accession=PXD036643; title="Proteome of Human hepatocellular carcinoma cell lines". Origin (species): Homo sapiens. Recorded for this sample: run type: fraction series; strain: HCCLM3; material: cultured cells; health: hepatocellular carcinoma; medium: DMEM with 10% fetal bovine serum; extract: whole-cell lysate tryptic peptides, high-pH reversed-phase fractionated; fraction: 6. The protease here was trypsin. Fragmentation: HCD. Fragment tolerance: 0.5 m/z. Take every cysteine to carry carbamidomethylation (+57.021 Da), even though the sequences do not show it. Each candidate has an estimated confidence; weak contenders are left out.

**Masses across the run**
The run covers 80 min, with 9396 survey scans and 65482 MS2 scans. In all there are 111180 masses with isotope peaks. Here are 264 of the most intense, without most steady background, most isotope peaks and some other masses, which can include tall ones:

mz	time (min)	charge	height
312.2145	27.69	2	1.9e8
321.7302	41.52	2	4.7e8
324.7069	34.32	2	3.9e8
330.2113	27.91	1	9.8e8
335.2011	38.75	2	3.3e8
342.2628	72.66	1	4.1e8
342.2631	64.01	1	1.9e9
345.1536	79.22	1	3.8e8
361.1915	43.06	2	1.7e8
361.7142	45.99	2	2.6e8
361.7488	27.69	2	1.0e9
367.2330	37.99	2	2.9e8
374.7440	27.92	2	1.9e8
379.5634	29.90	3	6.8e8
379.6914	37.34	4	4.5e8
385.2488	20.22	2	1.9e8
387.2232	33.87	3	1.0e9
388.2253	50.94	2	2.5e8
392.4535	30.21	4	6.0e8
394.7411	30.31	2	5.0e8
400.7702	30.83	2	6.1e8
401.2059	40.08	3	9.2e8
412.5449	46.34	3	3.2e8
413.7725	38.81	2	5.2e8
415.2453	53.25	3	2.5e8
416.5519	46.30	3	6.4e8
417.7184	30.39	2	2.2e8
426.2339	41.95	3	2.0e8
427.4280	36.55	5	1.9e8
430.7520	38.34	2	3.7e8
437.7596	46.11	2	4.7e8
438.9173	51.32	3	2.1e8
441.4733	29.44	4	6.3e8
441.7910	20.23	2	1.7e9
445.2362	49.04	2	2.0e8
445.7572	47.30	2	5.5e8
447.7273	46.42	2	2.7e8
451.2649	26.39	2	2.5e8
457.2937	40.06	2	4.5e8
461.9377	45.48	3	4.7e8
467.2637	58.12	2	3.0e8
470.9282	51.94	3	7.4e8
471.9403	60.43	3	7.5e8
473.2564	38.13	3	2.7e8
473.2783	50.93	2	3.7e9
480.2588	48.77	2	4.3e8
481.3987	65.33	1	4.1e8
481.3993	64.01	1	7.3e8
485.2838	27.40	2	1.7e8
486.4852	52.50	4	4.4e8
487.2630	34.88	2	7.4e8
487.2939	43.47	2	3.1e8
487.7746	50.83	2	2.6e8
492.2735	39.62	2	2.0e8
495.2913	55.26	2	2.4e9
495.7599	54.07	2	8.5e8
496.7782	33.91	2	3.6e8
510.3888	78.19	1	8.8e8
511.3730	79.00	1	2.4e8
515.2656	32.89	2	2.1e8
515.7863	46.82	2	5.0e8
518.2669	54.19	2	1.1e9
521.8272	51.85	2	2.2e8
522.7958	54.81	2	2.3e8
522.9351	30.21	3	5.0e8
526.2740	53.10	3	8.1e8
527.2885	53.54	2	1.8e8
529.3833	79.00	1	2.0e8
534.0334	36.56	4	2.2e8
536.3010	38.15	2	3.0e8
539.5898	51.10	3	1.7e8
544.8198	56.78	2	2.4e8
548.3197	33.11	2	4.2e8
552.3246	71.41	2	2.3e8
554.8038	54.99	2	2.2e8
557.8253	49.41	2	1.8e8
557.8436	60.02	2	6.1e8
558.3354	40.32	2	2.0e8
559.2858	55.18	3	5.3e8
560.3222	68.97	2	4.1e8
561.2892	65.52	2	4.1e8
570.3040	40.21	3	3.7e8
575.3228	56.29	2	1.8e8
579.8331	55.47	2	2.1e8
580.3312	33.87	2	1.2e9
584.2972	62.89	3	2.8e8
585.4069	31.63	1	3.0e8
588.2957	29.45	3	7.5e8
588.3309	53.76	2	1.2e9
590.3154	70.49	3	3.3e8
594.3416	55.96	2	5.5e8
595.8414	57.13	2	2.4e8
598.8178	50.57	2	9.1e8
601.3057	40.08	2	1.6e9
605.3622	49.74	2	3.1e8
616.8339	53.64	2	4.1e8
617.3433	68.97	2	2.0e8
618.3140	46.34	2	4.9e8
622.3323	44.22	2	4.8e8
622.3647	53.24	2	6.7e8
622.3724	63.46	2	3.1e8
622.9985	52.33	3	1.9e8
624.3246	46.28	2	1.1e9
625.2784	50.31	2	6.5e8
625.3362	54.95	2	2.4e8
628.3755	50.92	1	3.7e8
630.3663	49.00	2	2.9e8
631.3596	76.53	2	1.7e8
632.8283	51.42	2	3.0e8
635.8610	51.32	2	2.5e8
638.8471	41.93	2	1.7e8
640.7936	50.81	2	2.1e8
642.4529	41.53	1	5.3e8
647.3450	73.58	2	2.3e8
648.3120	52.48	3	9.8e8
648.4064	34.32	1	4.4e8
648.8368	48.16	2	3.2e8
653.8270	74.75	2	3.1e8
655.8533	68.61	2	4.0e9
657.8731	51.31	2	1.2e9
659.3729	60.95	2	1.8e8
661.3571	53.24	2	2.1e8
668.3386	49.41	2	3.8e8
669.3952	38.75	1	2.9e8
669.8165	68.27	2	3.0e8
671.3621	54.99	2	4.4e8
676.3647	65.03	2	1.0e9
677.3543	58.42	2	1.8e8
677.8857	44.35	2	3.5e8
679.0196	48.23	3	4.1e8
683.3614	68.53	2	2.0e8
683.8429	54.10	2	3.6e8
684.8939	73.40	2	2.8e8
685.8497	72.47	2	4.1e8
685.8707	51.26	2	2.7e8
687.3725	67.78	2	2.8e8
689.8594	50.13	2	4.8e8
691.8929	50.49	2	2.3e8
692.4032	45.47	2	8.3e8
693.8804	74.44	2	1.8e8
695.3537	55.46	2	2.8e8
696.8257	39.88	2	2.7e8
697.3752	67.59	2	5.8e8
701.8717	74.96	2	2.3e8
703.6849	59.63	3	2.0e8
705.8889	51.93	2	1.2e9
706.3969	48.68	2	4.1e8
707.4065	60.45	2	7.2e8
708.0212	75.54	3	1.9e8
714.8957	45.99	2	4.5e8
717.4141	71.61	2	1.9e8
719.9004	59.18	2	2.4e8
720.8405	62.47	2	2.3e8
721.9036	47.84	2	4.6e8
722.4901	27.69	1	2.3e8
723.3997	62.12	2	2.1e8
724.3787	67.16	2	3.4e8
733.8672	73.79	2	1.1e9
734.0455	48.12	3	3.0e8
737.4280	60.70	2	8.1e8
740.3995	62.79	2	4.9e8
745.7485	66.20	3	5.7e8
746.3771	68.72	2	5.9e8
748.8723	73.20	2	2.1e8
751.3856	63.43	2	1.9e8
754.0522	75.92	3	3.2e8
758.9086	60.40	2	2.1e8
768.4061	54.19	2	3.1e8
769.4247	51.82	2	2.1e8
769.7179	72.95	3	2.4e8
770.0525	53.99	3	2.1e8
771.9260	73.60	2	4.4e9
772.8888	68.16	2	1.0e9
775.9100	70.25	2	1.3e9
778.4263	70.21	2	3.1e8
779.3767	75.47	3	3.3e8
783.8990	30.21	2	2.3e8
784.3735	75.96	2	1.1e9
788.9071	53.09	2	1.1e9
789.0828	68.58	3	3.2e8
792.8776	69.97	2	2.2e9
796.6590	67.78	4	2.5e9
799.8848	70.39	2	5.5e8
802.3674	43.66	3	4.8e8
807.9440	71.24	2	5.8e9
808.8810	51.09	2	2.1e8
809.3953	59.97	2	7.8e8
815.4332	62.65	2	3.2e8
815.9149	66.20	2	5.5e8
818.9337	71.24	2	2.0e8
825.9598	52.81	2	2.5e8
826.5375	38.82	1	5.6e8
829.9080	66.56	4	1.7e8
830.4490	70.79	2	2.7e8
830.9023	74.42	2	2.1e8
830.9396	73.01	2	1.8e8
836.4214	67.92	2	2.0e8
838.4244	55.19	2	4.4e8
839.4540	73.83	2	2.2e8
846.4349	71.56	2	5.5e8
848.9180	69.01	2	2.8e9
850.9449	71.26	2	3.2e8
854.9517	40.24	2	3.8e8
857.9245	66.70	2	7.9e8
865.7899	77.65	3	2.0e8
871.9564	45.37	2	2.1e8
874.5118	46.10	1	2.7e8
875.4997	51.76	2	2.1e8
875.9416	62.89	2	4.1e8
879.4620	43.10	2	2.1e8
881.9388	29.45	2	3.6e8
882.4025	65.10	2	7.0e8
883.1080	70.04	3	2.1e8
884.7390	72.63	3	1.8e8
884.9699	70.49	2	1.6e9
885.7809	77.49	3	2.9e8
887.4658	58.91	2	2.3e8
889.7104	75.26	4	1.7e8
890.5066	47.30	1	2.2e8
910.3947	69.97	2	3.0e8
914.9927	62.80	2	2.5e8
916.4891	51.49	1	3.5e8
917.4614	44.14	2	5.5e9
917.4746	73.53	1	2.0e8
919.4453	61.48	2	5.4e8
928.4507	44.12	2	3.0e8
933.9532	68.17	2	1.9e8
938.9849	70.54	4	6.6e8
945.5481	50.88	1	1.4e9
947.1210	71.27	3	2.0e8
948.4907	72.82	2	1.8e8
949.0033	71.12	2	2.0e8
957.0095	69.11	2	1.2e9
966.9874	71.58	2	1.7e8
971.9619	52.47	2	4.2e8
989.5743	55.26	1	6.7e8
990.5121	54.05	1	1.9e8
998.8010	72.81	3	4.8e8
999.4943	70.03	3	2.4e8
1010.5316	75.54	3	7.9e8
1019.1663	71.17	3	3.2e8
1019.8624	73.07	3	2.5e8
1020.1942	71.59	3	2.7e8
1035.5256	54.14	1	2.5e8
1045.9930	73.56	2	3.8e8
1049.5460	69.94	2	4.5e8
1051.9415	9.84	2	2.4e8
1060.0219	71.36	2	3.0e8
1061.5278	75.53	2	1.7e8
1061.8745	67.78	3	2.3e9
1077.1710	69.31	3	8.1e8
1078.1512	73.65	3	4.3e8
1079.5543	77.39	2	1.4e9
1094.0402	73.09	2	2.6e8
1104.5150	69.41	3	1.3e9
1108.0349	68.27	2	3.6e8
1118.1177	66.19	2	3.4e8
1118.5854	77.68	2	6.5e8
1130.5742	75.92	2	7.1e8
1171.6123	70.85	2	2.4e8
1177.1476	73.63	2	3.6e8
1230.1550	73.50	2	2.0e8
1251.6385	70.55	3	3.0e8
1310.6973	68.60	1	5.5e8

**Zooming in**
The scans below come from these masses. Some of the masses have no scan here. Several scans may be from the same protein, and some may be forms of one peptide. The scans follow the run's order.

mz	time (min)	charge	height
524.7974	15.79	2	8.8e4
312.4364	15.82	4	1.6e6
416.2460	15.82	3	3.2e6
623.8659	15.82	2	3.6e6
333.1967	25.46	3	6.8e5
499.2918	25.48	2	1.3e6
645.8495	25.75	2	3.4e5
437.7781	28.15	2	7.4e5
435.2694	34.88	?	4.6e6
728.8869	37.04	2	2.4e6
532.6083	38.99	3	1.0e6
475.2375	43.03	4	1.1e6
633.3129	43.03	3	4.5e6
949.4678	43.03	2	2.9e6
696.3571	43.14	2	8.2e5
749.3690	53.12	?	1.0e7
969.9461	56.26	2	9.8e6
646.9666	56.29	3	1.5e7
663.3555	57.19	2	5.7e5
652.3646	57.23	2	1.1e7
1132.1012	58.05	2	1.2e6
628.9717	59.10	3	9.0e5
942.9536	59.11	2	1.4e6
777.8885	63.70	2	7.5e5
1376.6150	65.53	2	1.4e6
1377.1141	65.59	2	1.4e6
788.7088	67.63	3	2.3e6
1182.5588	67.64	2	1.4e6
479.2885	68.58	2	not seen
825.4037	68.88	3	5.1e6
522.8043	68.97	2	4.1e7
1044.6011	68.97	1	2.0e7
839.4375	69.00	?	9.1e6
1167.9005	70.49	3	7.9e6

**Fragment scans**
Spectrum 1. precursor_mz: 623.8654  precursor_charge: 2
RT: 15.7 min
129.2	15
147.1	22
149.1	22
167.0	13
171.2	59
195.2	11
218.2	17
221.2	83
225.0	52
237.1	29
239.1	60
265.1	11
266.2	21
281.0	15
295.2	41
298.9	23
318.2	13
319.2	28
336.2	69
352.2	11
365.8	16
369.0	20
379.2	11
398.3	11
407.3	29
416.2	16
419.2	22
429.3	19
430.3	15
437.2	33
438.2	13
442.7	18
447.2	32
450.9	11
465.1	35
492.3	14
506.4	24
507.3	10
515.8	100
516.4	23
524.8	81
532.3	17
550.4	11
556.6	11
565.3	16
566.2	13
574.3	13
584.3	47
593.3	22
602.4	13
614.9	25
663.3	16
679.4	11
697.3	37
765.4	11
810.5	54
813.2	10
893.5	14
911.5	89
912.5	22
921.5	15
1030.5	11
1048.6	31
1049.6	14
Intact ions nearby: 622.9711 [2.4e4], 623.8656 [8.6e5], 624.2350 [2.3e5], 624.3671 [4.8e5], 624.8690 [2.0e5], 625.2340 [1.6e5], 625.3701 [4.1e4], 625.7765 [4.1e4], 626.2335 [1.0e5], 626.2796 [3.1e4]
Putative peptide: VVHTILHQTAK - 0.99
Source protein: Deubiquitinating protein VCPIP1 (VCPIP1, Q96JH7)
Annotation: {"y1": 147.1, "y2": 218.2, "y3": 319.2, "y4": 447.2, "y5": 584.3, "y6": 697.3, "y7": 810.5, "y8": 911.5, "y9": 1048.6, "y9^2": 524.8, "y10^2": 574.3, "b3": 336.2, "b4": 437.2, "b5": 550.4, "b6": 663.3, "y6-18": 679.4, "y8-18": 893.5, "b3-18": 318.2, "b4-18": 419.2, "b5-18": 532.3, "a2": 171.2, "prec-18^2": 614.9, "b4+i": 438.2, "y8+i": 912.5, "y9+i": 1049.6}

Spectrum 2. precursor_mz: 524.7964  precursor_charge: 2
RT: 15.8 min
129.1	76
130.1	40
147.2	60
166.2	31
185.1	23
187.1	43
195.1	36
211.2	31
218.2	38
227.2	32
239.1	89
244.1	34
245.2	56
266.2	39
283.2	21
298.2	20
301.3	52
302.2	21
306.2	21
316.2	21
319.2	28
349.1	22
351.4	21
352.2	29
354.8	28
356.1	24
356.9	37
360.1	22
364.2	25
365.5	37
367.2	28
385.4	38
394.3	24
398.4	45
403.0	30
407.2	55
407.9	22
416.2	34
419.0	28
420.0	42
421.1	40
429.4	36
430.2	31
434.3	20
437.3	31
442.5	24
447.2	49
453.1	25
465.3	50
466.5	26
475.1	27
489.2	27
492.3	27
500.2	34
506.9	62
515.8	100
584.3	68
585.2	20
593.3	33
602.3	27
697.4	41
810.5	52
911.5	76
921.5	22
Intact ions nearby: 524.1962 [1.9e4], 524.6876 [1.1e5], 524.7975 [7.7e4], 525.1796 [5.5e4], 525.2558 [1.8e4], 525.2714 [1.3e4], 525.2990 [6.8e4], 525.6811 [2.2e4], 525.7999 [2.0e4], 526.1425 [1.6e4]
Relative to scan 1, this peptide measures about 198.14 Da lighter. The two peak together, so the shorter may have broken off the longer in the ion source. Shared peaks include that scan's y1, y2, y3, y4, y5, y6, y7 and y8. Shifted by that mass: scan 1's b4 to 239.1 (b2 here), b5 to 352.2 (b3 here), b6 to 465.3 (b4 here).
Putative peptide: HTILHQTAK - 0.99
Source protein: Deubiquitinating protein VCPIP1 (VCPIP1, Q96JH7)
Annotation: {"y1": 147.2, "y2": 218.2, "y3": 319.2, "y4": 447.2, "y5": 584.3, "y6": 697.4, "y6^2": 349.1, "y7": 810.5, "y8": 911.5, "b2": 239.1, "b3": 352.2, "b4": 465.3, "b5": 602.3, "y1-18": 129.1, "a2": 211.2, "prec-18^2": 515.8, "y5+i": 585.2}

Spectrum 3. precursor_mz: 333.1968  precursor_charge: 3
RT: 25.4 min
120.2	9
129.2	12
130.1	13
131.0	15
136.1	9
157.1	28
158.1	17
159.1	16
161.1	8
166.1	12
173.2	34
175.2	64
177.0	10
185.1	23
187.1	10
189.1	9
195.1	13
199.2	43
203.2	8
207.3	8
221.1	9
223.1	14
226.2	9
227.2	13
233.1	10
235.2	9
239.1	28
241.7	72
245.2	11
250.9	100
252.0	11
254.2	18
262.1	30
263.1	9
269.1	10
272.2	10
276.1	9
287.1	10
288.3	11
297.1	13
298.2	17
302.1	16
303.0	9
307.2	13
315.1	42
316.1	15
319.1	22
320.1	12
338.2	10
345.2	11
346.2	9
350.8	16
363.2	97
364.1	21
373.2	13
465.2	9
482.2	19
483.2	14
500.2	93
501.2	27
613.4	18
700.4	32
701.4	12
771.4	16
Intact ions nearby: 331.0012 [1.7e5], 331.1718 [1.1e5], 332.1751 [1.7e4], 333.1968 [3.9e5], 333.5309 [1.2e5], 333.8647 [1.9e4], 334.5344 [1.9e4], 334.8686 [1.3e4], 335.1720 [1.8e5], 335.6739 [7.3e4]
Putative peptide: LLASLHTSR - 0.99
Source protein: E3 ubiquitin-protein ligase UBR4 (UBR4, Q5T4S7)
Annotation: {"y1": 175.2, "y2": 262.1, "y3": 363.2, "y4": 500.2, "y4^2": 250.9, "y5": 613.4, "y5^2": 307.2, "y6": 700.4, "y6^2": 350.8, "y7": 771.4, "b2": 227.2, "y1-18": 157.1, "a2": 199.2, "b3 or y5-18^2": 298.2, "y3+i": 364.1, "y4+i": 501.2, "y6+i": 701.4}

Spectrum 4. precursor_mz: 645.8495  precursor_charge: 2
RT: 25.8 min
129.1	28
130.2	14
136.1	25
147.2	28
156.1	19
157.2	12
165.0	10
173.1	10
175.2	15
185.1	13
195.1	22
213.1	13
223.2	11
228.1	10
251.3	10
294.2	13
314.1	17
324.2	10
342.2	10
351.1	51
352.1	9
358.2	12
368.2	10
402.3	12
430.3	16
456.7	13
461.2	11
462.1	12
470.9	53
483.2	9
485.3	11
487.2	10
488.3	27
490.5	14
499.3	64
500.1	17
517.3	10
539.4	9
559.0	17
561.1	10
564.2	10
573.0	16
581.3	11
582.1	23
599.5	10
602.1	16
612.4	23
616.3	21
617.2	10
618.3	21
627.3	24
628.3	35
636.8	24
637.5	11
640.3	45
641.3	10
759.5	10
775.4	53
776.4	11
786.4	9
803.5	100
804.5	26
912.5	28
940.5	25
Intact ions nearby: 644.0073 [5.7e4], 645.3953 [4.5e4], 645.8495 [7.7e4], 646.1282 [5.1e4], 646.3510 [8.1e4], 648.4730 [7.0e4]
Putative peptide: RATTPLYHGFK - 0.99
Source protein: E3 ubiquitin-protein ligase UBR4 (UBR4, Q5T4S7)
Annotation: {"y1": 147.2, "y2": 294.2, "y3": 351.1, "y4": 488.3, "b2": 228.1, "b4": 430.3, "b6": 640.3, "b7": 803.5, "b8": 940.5, "b8^2": 470.9, "b9^2": 499.3, "b7-17": 786.4, "a1 or y1-18": 129.1, "a4 or b7^2": 402.3, "prec-18^2": 636.8, "imm Y": 136.1, "y3+i": 352.1, "b6+i": 641.3, "b7+i": 804.5}

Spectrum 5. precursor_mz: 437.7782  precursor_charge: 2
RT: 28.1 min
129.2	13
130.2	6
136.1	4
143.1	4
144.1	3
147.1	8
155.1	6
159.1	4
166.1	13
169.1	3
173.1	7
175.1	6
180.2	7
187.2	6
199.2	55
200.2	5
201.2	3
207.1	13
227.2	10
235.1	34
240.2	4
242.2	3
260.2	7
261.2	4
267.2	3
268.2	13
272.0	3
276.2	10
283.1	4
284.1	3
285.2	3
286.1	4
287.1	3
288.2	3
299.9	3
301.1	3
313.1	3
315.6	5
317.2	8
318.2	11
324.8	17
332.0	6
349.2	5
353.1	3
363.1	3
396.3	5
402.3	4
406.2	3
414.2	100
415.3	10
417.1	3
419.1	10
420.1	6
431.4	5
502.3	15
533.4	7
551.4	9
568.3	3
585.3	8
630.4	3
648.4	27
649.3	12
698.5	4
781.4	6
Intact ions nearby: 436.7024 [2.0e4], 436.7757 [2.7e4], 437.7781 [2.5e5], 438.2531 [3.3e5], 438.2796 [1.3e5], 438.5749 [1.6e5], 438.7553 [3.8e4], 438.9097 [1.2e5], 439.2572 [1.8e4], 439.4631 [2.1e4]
Putative peptide: LLPHPGLK - 0.99
Source protein: Atlastin-2 (ATL2, Q8NHH9) (or a close relative)
Annotation: {"y1": 147.1, "y2": 260.2, "y3": 317.2, "y4": 414.2, "y5": 551.4, "y5^2": 276.2, "y6": 648.4, "y6^2": 324.8, "b2": 227.2, "y1-18": 129.2, "y2-18": 242.2, "y4-18": 396.3, "a2": 199.2, "y4+i": 415.3, "y6+i": 649.3}

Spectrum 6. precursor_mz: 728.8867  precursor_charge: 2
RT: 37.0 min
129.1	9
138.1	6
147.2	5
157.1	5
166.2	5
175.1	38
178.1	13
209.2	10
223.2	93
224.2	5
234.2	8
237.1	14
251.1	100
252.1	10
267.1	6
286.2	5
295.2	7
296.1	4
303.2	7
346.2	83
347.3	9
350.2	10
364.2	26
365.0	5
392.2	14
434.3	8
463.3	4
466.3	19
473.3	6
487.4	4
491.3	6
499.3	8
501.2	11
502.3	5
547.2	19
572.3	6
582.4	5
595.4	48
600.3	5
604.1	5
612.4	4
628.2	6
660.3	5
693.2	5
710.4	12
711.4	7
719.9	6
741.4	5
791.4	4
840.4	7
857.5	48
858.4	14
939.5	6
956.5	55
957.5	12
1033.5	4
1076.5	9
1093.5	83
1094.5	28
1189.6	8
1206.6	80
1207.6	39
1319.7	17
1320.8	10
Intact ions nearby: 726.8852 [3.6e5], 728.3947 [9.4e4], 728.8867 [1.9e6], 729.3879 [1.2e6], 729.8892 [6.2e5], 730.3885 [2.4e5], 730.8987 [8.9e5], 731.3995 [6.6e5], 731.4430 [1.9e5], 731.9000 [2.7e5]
Putative peptide: HILACASASDKKR - 0.98
Source protein: PR domain zinc finger protein 2 (PRDM2, Q13029)
Annotation: {"y1": 175.1, "y2": 303.2, "y7": 791.4, "y10": 1093.5, "y10^2": 547.2, "y11": 1206.6, "y12": 1319.7, "y12^2": 660.3, "b2": 251.1, "b3": 364.2, "b5": 595.4, "y1-18": 157.1, "y2-17": 286.2, "y10-17": 1076.5, "y11-17": 1189.6, "b3-18": 346.2, "a2": 223.2, "prec-18^2": 719.9, "b3+i": 365.0, "y10+i": 1094.5, "y11+i": 1207.6, "y12+i": 1320.8}

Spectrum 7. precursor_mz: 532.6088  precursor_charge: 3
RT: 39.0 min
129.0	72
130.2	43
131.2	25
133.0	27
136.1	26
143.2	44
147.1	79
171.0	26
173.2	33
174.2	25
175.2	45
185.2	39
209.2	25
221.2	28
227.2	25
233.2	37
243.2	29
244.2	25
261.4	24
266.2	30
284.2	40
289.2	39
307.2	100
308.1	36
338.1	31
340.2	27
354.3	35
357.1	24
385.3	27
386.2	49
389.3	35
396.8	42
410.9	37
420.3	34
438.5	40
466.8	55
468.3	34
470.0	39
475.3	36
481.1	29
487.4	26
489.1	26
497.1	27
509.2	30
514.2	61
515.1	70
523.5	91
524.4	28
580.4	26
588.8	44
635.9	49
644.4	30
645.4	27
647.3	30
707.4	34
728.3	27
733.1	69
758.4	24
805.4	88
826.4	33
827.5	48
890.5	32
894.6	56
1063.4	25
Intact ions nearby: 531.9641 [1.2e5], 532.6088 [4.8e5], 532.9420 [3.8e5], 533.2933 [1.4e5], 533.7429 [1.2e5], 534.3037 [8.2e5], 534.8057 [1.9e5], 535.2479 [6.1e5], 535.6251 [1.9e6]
Putative peptide: MGHRPQLENLLCK - 0.99
Source protein: E3 ubiquitin-protein ligase UBR4 (UBR4, Q5T4S7)
Annotation: {"y1": 147.1, "y2": 307.2, "y3": 420.3, "y5": 647.3, "y8^2": 509.2, "y10^2": 635.9, "y12^2": 733.1, "y12^3": 489.1, "b6": 707.4, "b6^2": 354.3, "b7^2": 410.9, "b8^2": 475.3, "b9": 1063.4, "b10^2": 588.8, "y1-18": 129.0, "y2-18": 289.2, "y6-18": 758.4, "b2-18": 171.0}

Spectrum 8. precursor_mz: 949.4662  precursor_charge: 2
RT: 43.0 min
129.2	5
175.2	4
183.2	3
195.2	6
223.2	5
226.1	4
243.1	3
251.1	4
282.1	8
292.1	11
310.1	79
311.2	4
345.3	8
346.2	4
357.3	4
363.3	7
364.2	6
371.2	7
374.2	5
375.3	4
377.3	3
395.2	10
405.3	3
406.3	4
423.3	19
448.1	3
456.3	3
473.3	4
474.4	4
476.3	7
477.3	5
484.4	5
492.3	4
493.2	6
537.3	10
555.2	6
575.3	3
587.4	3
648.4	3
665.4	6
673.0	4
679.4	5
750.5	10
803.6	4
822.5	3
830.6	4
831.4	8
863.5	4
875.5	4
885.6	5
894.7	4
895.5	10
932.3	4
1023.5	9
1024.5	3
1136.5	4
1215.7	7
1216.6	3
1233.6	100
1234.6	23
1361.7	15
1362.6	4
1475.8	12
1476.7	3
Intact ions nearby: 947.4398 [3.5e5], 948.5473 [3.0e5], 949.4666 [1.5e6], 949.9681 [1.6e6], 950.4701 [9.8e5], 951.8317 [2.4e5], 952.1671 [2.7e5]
Putative peptide: DGHLNKPICIAWSSSGR - 0.99
Source protein: Deubiquitinating protein VCPIP1 (VCPIP1, Q96JH7)
Annotation: {"y1": 175.2, "y4": 406.3, "y5": 493.2, "y6": 679.4, "y7": 750.5, "y9": 1023.5, "y10": 1136.5, "y11": 1233.6, "y12": 1361.7, "y13": 1475.8, "b3": 310.1, "b4": 423.3, "b5": 537.3, "b6": 665.4, "b8": 875.5, "y5-17": 476.3, "y11-18": 1215.7, "b3-18": 292.1, "b4-18": 405.3, "b6-17": 648.4, "a3": 282.1, "a4": 395.2, "y9+i": 1024.5, "y11+i": 1234.6, "y12+i": 1362.6, "y13+i": 1476.7}

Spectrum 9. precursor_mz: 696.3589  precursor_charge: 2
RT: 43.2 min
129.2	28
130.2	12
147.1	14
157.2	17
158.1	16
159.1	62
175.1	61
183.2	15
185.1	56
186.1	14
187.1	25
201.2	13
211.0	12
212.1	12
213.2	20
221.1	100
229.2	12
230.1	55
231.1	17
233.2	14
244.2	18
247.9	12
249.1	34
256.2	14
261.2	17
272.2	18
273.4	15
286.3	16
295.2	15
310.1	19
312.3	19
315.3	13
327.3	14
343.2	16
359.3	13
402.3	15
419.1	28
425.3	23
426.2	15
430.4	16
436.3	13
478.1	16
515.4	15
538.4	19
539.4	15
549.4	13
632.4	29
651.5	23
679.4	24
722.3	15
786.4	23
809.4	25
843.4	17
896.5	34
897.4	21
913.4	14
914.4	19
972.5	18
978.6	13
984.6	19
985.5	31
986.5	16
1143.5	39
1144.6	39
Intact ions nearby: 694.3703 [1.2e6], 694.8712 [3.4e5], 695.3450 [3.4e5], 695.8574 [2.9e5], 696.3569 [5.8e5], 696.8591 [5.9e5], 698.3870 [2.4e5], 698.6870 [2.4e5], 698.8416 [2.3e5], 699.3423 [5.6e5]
Putative peptide: TFSCSSALILHR - 0.99
Source protein: Zinc finger protein 3 (ZNF3, P17036)
Annotation: {"y1": 175.1, "y3": 425.3, "y4": 538.4, "y5": 651.5, "y6": 722.3, "y7": 809.4, "y8": 896.5, "y10": 1143.5, "b2": 249.1, "b4-18": 478.1, "a2": 221.1, "y8+i": 897.4}

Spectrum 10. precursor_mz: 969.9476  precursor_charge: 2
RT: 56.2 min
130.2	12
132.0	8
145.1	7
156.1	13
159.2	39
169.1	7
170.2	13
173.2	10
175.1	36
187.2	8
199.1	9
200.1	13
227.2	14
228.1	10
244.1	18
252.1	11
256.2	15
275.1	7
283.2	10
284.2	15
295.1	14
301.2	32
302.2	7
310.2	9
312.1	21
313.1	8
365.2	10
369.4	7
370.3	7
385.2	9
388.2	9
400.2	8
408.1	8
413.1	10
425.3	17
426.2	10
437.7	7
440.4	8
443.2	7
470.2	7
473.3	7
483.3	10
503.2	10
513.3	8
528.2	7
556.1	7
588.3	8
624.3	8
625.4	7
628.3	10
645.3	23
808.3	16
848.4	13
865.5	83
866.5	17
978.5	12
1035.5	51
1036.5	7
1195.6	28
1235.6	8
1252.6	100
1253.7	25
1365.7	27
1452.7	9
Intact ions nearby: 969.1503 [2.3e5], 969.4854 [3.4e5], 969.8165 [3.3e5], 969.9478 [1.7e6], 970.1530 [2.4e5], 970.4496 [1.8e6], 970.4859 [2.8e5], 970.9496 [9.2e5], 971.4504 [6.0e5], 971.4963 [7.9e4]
Putative peptide: WGGEGSLGCGIGYGYLHR - 0.99
Source protein: Golgi reassembly-stacking protein 2 (GORASP2, Q9H8Y8) (or a close relative)
Annotation: {"y1": 175.1, "y2": 312.1, "y3": 425.3, "y4": 588.3, "y5": 645.3, "y6": 808.3, "y7": 865.5, "y8": 978.5, "y9": 1035.5, "y10": 1195.6, "y11": 1252.6, "y12": 1365.7, "y13": 1452.7, "b2": 244.1, "b3": 301.2, "y2-17": 295.1, "y3-17": 408.1, "y5-17": 628.3, "y11-17": 1235.6, "b3-18": 283.2, "b4-17": 413.1, "b5-17": 470.2, "b6-18": 556.1, "y7-17 or y16^2": 848.4, "y7+i": 866.5, "y9+i": 1036.5, "y11+i": 1253.7}

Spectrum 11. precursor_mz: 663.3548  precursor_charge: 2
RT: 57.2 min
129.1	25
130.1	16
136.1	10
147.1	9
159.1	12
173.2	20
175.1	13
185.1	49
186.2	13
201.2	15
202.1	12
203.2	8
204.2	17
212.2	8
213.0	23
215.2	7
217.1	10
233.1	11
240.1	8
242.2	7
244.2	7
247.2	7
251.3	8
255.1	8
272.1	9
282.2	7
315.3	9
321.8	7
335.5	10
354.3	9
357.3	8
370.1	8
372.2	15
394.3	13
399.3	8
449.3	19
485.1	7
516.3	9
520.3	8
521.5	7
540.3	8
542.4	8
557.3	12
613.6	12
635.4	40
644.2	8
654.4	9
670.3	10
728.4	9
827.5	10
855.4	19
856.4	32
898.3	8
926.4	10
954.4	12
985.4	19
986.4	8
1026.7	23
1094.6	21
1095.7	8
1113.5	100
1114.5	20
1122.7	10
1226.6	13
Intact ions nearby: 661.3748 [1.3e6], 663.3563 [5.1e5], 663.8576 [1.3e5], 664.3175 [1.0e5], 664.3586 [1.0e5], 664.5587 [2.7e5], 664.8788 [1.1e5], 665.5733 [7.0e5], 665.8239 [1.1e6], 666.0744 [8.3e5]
Putative peptide: VLSGISFEVPAGK and a sodium ion in place of a proton (+21.982 Da), position not fixed by the fragments - 0.90
Source protein: Iron-sulfur clusters transporter ABCB7, mitochondrial (ABCB7, O75027)
Annotation: {"y1": 147.1, "y2": 204.2, "y4": 372.2, "y8": 856.4, "y9^2": 485.1, "y11": 1113.5, "y12": 1226.6, "b2": 213.0, "b4": 357.3, "b6": 557.3, "b8": 855.4, "b9": 954.4, "b11": 1122.7, "y1-18": 129.1, "y4-18": 354.3, "b3-18": 282.2, "a2": 185.1, "a3": 272.1, "a9": 926.4, "a11": 1094.6, "prec-18^2": 654.4, "y11+i": 1114.5}

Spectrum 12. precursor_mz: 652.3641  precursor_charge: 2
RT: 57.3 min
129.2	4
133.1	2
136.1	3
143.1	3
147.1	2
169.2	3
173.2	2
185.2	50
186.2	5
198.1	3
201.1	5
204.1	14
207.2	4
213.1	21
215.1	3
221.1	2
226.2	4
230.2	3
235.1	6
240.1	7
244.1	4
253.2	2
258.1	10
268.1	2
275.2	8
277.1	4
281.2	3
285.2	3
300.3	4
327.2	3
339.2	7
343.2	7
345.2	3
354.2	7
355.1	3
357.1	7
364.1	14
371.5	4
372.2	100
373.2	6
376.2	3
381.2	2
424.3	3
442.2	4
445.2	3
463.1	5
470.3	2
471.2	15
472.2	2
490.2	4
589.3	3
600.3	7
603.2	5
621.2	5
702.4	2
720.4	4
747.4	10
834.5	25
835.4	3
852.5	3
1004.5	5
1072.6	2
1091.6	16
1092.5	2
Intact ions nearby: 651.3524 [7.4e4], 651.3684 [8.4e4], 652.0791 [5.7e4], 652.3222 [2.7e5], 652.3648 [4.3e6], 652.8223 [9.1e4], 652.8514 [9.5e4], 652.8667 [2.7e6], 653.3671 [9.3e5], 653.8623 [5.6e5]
Against scan 11, the neutral mass is about 21.98 Da lighter. Recurring here: that scan's b2, b4, y1, y2 and y4. Moved by the same mass: that scan's y8 to 834.5, y11 to 1091.6.
Putative peptide: VLSGISFEVPAGK - 0.99
Source protein: Iron-sulfur clusters transporter ABCB7, mitochondrial (ABCB7, O75027)
Annotation: {"y1": 147.1, "y2": 204.1, "y3": 275.2, "y4": 372.2, "y5": 471.2, "y6": 600.3, "y7": 747.4, "y8": 834.5, "y10": 1004.5, "y11": 1091.6, "b2": 213.1, "b3": 300.3, "b4": 357.1, "b5": 470.3, "y1-18": 129.2, "y3-17": 258.1, "y4-18": 354.2, "b4-18": 339.2, "a2": 185.2, "a5": 442.2, "a11": 1072.6, "y4+i": 373.2, "y5+i": 472.2, "y8+i": 835.4, "y11+i": 1092.5}

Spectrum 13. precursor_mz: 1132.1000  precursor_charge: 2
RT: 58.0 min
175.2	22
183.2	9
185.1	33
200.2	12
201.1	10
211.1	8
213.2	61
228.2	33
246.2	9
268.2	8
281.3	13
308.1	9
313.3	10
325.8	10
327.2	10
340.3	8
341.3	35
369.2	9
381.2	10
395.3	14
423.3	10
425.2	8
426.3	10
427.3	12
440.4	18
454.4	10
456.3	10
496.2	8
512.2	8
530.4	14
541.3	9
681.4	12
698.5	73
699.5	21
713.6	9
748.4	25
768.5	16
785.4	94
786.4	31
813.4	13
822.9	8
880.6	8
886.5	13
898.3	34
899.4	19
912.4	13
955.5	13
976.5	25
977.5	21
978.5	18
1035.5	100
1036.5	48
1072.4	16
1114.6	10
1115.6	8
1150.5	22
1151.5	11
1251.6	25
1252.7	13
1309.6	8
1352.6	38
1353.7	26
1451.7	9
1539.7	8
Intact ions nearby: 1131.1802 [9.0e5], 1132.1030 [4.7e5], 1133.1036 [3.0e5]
Putative peptide: VLLNLGDSVTTDHISPAGNIAR - 0.99
Source protein: Cytoplasmic aconitate hydratase (ACO1, P21399)
Annotation: {"y1": 175.2, "y2": 246.2, "y5": 530.4, "y7": 698.5, "y8": 785.4, "y9": 898.3, "y10": 1035.5, "y11": 1150.5, "y12": 1251.6, "y13": 1352.6, "y14": 1451.7, "y18^2": 912.4, "b2": 213.2, "b4": 440.4, "y2-18": 228.2, "y3-18": 341.3, "y4-17": 456.3, "y5-18": 512.2, "y7-17": 681.4, "b3-18": 308.1, "b4-17": 423.3, "a2": 185.1, "y7+i": 699.5, "y8+i": 786.4, "y9+i": 899.4, "y10+i": 1036.5, "y11+i": 1151.5, "y12+i": 1252.7, "y13+i": 1353.7}

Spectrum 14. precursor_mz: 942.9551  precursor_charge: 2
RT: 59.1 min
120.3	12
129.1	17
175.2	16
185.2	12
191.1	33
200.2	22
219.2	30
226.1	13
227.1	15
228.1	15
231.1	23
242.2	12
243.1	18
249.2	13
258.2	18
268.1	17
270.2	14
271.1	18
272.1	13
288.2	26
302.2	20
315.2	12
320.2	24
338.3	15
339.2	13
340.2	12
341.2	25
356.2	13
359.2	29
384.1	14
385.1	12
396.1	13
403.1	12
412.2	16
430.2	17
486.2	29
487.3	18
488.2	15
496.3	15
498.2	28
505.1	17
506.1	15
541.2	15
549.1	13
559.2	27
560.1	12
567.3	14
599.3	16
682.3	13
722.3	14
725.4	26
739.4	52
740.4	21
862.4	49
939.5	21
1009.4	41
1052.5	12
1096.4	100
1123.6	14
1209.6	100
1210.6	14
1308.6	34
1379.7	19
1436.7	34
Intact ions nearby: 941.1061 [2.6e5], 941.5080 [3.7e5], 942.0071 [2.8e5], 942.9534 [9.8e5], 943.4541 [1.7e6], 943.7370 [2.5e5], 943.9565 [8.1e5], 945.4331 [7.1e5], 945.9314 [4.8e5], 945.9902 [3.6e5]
Putative peptide: AFTEGAVLSFHNICYR - 0.99
Source protein: Broad substrate specificity ATP-binding cassette transporter ABCG2 (ABCG2, Q9UNQ0)
Annotation: {"y1": 175.2, "y2": 338.3, "y3": 498.2, "y5": 725.4, "y6": 862.4, "y7": 1009.4, "y8": 1096.4, "y9": 1209.6, "y10": 1308.6, "y11": 1379.7, "y12": 1436.7, "b2": 219.2, "b3": 320.2, "b3-18": 302.2, "b6-18": 559.2, "a2": 191.1, "b6-18+i": 560.1, "y9+i": 1210.6}

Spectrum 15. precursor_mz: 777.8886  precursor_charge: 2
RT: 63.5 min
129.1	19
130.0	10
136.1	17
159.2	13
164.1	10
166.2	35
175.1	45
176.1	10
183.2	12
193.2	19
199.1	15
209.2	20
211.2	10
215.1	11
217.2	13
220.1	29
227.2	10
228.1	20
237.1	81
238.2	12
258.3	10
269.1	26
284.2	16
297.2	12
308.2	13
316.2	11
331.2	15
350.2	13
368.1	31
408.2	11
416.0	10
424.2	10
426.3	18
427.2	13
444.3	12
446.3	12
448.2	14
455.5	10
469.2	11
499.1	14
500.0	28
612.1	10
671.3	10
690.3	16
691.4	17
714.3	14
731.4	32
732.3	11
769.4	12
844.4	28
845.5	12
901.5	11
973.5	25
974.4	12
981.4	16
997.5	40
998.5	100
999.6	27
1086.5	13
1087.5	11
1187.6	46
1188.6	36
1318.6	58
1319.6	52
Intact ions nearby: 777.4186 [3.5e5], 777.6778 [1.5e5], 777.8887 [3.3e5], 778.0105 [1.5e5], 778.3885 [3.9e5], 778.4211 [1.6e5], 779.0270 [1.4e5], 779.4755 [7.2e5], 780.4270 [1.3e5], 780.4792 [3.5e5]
Putative peptide: VHMTLELPWSADR - 0.99
Source protein: Protein strawberry notch homolog 1 (SBNO1, A3KN83) (or a close relative)
Annotation: {"y1": 175.1, "y4": 448.2, "y6": 731.4, "y7": 844.4, "y8": 973.5, "y9": 1086.5, "y10": 1187.6, "y11": 1318.6, "b2": 237.1, "b3": 368.1, "b4": 469.2, "y6-17": 714.3, "b3-18": 350.2, "a2": 209.2, "imm W": 159.2, "y6+i": 732.3, "y7+i": 845.5, "y8+i": 974.4, "y9+i": 1087.5, "y10+i": 1188.6, "y11+i": 1319.6}

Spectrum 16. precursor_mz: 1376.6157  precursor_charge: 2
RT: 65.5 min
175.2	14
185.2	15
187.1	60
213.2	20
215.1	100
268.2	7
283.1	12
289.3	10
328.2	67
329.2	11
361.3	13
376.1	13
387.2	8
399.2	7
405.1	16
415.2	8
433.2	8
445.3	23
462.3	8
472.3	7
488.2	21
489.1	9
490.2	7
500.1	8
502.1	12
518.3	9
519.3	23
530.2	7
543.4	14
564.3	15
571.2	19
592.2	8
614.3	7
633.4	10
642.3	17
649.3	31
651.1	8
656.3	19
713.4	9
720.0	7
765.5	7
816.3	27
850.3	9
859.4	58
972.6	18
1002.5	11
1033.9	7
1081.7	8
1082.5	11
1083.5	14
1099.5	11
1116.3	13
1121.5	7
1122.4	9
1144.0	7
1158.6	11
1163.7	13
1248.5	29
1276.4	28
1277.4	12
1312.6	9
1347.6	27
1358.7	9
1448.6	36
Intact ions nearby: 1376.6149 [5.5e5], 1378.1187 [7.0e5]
Putative peptide: DVLVPDYGMSNLTACNWCHGTSVR - 0.99
Source protein: Deubiquitinating protein VCPIP1 (VCPIP1, Q96JH7)
Annotation: {"y1": 175.2, "y3": 361.3, "y4": 462.3, "y5": 519.3, "y6": 656.3, "y7": 816.3, "y8": 1002.5, "y10": 1276.4, "y11": 1347.6, "y12": 1448.6, "y20^2": 1163.7, "b2": 215.1, "b3": 328.2, "b8": 859.4, "y9-17": 1099.5, "a2": 187.1, "a4": 399.2, "y10+i": 1277.4}

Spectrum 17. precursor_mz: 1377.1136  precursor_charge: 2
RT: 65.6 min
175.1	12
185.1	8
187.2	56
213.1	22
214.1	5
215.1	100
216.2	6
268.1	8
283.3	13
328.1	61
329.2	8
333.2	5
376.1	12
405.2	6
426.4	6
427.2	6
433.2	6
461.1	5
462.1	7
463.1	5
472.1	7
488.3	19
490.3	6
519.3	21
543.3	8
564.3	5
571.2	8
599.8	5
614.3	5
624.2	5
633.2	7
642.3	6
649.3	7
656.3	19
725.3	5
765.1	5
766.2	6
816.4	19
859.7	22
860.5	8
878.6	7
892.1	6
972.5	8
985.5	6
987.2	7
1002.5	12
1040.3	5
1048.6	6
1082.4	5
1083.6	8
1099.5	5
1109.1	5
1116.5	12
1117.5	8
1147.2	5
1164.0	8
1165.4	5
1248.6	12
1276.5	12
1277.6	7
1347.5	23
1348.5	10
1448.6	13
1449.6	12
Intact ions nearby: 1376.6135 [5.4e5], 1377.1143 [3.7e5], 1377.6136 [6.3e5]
Putative peptide: DVLVPDYGMSNLTACNWCHGTSVR isolated at M+1 - 0.98
Source protein: Deubiquitinating protein VCPIP1 (VCPIP1, Q96JH7)
Annotation: {"y1": 175.1, "y4": 462.1, "y5": 519.3, "y6": 656.3, "y7": 816.4, "y8": 1002.5, "y9": 1116.5, "y10": 1276.5, "y11": 1347.5, "y12": 1448.6, "b2": 215.1, "b3": 328.1, "b4": 427.2, "b8": 859.7, "y8-17": 985.5, "y9-17": 1099.5, "b9-18": 972.5, "a2": 187.2, "b8+i": 860.5, "y9+i": 1117.5, "y10+i": 1277.6, "y11+i": 1348.5, "y12+i": 1449.6}

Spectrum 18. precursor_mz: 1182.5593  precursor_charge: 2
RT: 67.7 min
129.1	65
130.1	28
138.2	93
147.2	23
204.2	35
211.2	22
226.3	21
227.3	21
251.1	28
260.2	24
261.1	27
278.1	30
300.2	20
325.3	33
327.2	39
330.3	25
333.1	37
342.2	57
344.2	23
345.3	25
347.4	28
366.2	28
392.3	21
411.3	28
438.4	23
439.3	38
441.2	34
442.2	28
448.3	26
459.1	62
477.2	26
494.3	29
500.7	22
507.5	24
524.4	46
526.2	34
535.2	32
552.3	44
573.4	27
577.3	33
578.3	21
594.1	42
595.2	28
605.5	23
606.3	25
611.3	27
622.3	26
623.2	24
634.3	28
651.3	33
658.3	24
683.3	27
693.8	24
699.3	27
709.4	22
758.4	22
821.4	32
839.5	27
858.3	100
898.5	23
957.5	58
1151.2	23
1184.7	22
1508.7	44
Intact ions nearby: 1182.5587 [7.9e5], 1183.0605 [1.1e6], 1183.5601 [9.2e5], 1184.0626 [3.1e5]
Putative peptide: TDKNYSFPLNNLVCSYDSVK - 0.99
Source protein: Deubiquitinating protein VCPIP1 (VCPIP1, Q96JH7)
Annotation: {"y1": 147.2, "y3": 333.1, "y4": 448.3, "y5": 611.3, "y7": 858.3, "y8": 957.5, "y10": 1184.7, "y13": 1508.7, "b3": 345.3, "b4": 459.1, "b5": 622.3, "b6": 709.4, "y1-18": 129.1, "b3-18": 327.2, "b4-18": 441.2, "b7-17": 839.5}

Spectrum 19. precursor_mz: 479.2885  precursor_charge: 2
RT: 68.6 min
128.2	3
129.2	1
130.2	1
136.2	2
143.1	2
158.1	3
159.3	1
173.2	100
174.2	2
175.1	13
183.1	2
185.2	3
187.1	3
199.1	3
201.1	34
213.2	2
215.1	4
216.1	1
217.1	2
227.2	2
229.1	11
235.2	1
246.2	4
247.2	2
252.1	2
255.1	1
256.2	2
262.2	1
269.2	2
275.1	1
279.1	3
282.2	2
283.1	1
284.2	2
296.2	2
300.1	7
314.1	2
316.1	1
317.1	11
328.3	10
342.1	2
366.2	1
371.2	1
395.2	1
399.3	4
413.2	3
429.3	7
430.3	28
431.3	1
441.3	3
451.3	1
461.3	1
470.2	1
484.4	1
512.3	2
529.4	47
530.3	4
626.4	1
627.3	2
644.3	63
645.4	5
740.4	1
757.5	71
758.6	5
Putative peptide: SLLDVLAAR - 0.99
Source protein: Broad substrate specificity ATP-binding cassette transporter ABCG2 (ABCG2, Q9UNQ0)
Annotation: {"y1": 175.1, "y2": 246.2, "y3": 317.1, "y4": 430.3, "y5": 529.4, "y6": 644.3, "y7": 757.5, "b2": 201.1, "b4": 429.3, "y1-17": 158.1, "y2-17": 229.1, "y3-17": 300.1, "y4-17": 413.2, "a2": 173.2, "y4+i": 431.3, "y5+i": 530.3, "y6+i": 645.4, "y7+i": 758.6}

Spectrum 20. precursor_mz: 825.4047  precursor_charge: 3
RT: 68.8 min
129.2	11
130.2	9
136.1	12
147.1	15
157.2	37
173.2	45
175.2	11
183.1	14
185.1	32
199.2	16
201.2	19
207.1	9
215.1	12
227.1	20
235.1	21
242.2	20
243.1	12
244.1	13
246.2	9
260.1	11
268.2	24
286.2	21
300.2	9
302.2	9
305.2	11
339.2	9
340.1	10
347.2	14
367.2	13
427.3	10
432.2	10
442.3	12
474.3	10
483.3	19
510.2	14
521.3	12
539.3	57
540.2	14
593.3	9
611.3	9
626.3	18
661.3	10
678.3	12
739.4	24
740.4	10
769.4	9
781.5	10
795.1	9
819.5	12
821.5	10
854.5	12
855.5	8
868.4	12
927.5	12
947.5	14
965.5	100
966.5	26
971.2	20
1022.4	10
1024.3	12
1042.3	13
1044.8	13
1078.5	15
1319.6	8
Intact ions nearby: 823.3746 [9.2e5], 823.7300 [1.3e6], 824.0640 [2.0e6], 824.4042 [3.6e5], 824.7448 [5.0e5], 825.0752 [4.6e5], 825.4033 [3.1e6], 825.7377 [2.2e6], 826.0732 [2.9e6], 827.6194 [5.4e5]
Putative peptide: ATMQTYCDAILQIPELSPHSAK - 0.99
Source protein: Conserved oligomeric Golgi complex subunit 7 (COG7, P83436)
Annotation: {"y1": 147.1, "y3": 305.2, "y4": 442.3, "y5": 539.3, "y6": 626.3, "y7": 739.4, "y8": 868.4, "y9": 965.5, "y9^2": 483.3, "y10": 1078.5, "y12": 1319.6, "y18^2": 1022.4, "b2": 173.2, "b4": 432.2, "b9": 1042.3, "y9-18": 947.5, "b9-18": 1024.3, "b14-18^2": 795.1, "b8 or y17^2": 971.2, "prec-18^3": 819.5, "imm Y": 136.1, "y5+i": 540.2, "y7+i": 740.4, "y9+i": 966.5}

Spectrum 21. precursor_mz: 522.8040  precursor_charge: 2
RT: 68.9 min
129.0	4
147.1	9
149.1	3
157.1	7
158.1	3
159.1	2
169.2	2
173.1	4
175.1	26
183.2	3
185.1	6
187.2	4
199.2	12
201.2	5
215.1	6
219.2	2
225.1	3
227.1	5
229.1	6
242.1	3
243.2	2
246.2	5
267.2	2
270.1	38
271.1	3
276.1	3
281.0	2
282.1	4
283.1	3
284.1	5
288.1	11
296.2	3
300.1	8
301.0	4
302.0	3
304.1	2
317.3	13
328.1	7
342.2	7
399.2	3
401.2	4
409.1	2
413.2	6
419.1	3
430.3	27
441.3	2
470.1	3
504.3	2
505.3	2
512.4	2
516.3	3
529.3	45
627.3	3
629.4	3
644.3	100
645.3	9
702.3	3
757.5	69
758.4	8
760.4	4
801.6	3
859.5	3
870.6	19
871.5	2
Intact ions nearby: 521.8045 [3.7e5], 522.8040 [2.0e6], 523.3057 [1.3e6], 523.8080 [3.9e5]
Against scan 19, this peptide measures about 87.03 Da heavier. Shared peaks include scan 19's y2, y3, y4, y5, y6 and y7. Moved by the same mass: that scan's b2 to 288.1 (b3 here), b4 to 516.3 (b5 here).
Putative peptide: SSLLDVLAAR - 0.99
Source protein: Broad substrate specificity ATP-binding cassette transporter ABCG2 (ABCG2, Q9UNQ0)
Annotation: {"y2": 246.2, "y3": 317.3, "y4": 430.3, "y5": 529.3, "y6": 644.3, "y7": 757.5, "y8": 870.6, "b3": 288.1, "b4": 401.2, "b5": 516.3, "y2-17": 229.1, "y4-17": 413.2, "y5-17": 512.4, "y6-17": 627.3, "b3-18": 270.1, "a2": 147.1, "b2 or y1": 175.1, "y6+i": 645.3, "y7+i": 758.4, "y8+i": 871.5}

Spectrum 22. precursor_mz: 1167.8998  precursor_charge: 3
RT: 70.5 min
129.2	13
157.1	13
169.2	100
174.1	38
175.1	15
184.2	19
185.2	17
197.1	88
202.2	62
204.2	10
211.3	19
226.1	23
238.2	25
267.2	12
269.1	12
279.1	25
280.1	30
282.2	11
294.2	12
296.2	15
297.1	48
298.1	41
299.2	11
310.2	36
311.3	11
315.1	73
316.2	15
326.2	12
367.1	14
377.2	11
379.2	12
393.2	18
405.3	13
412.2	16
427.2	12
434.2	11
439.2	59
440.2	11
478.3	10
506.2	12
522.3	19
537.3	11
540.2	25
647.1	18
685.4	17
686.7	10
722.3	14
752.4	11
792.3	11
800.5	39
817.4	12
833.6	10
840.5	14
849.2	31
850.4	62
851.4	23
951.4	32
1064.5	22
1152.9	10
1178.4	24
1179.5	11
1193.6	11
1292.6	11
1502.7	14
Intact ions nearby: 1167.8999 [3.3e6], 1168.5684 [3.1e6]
Putative peptide: NSLPVPVLETYNTCDTPPPLNNLTPYRDDGK isolated at M+1 - 0.70; alternatively NSLPVPVLETYN(deam)TCDTPPPLNNLTPYRDDGK - 0.10
Source protein: Actin-binding protein WASF2 (WASF2, Q9Y6W5)
Annotation for the leading candidate: {"y2": 204.2, "y4": 434.2, "y6^2": 377.2, "y7": 850.4, "y8": 951.4, "y9": 1064.5, "y11": 1292.6, "y11^2": 647.1, "y13": 1502.7, "y14^2": 800.5, "y15^2": 849.2, "b2": 202.2, "b3": 315.1, "b4": 412.2, "y1-18": 129.2, "b3-18": 297.1, "a2": 174.1, "y7+i": 851.4}

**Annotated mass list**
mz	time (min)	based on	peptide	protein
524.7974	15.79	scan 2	HTILHQTAK	VCPIP1
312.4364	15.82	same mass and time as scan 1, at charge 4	VVHTILHQTAK	VCPIP1
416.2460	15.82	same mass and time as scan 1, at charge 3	VVHTILHQTAK	VCPIP1
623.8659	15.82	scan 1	VVHTILHQTAK	VCPIP1
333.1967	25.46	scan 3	LLASLHTSR	UBR4
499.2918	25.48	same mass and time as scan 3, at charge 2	LLASLHTSR	UBR4
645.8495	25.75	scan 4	RATTPLYHGFK	UBR4
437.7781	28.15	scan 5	LLPHPGLK	ATL2 (or a close relative)
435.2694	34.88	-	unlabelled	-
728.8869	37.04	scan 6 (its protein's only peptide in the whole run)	HILACASASDKKR	PRDM2 (rests on one peptide)
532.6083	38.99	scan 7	MGHRPQLENLLCK	UBR4
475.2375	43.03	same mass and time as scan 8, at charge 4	DGHLNKPICIAWSSSGR	VCPIP1
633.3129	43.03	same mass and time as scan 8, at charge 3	DGHLNKPICIAWSSSGR	VCPIP1
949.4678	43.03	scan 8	DGHLNKPICIAWSSSGR	VCPIP1
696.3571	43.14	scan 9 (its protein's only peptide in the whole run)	TFSCSSALILHR	ZNF3 (rests on one peptide)
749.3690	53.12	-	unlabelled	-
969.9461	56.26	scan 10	WGGEGSLGCGIGYGYLHR	GORASP2 (or a close relative)
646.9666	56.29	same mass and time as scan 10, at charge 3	WGGEGSLGCGIGYGYLHR	GORASP2 (or a close relative)
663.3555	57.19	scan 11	VLSGISFEVPAGK with a sodium ion in place of a proton (+21.982 Da); the site is not settled	ABCB7
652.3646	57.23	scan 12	VLSGISFEVPAGK	ABCB7
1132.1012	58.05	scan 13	VLLNLGDSVTTDHISPAGNIAR	ACO1
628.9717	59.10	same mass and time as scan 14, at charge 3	AFTEGAVLSFHNICYR	ABCG2
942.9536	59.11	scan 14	AFTEGAVLSFHNICYR	ABCG2
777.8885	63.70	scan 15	VHMTLELPWSADR	SBNO1 (or a close relative)
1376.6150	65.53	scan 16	DVLVPDYGMSNLTACNWCHGTSVR	VCPIP1
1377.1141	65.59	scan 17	DVLVPDYGMSNLTACNWCHGTSVR isolated at M+1	VCPIP1
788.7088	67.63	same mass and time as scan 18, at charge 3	TDKNYSFPLNNLVCSYDSVK	VCPIP1
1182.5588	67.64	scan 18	TDKNYSFPLNNLVCSYDSVK	VCPIP1
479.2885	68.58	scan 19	SLLDVLAAR	ABCG2
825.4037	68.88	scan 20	ATMQTYCDAILQIPELSPHSAK	COG7
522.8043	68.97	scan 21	SSLLDVLAAR	ABCG2
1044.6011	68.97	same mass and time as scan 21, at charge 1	SSLLDVLAAR	ABCG2
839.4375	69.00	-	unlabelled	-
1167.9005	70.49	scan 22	NSLPVPVLETYNTCDTPPPLNNLTPYRDDGK isolated at M+1 (modification uncertain)	WASF2

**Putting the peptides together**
- Scans 1, 2, 8, 16, 17 and 18: 5 peptides of Deubiquitinating protein VCPIP1 (VCPIP1, Q96JH7). These scans cover residues 336-352, 504-547 and 647-657 of its 1222 residues.
- Scans 3, 4 and 7: 3 peptides of E3 ubiquitin-protein ligase UBR4 (UBR4, Q5T4S7). These scans cover residues 902-912, 2528-2536 and 3754-3766 of its 5183 residues.
- Scans 14, 19 and 21: 3 peptides of Broad substrate specificity ATP-binding cassette transporter ABCG2 (ABCG2, Q9UNQ0). These scans cover residues 30-45 and 87-96 of its 655 residues.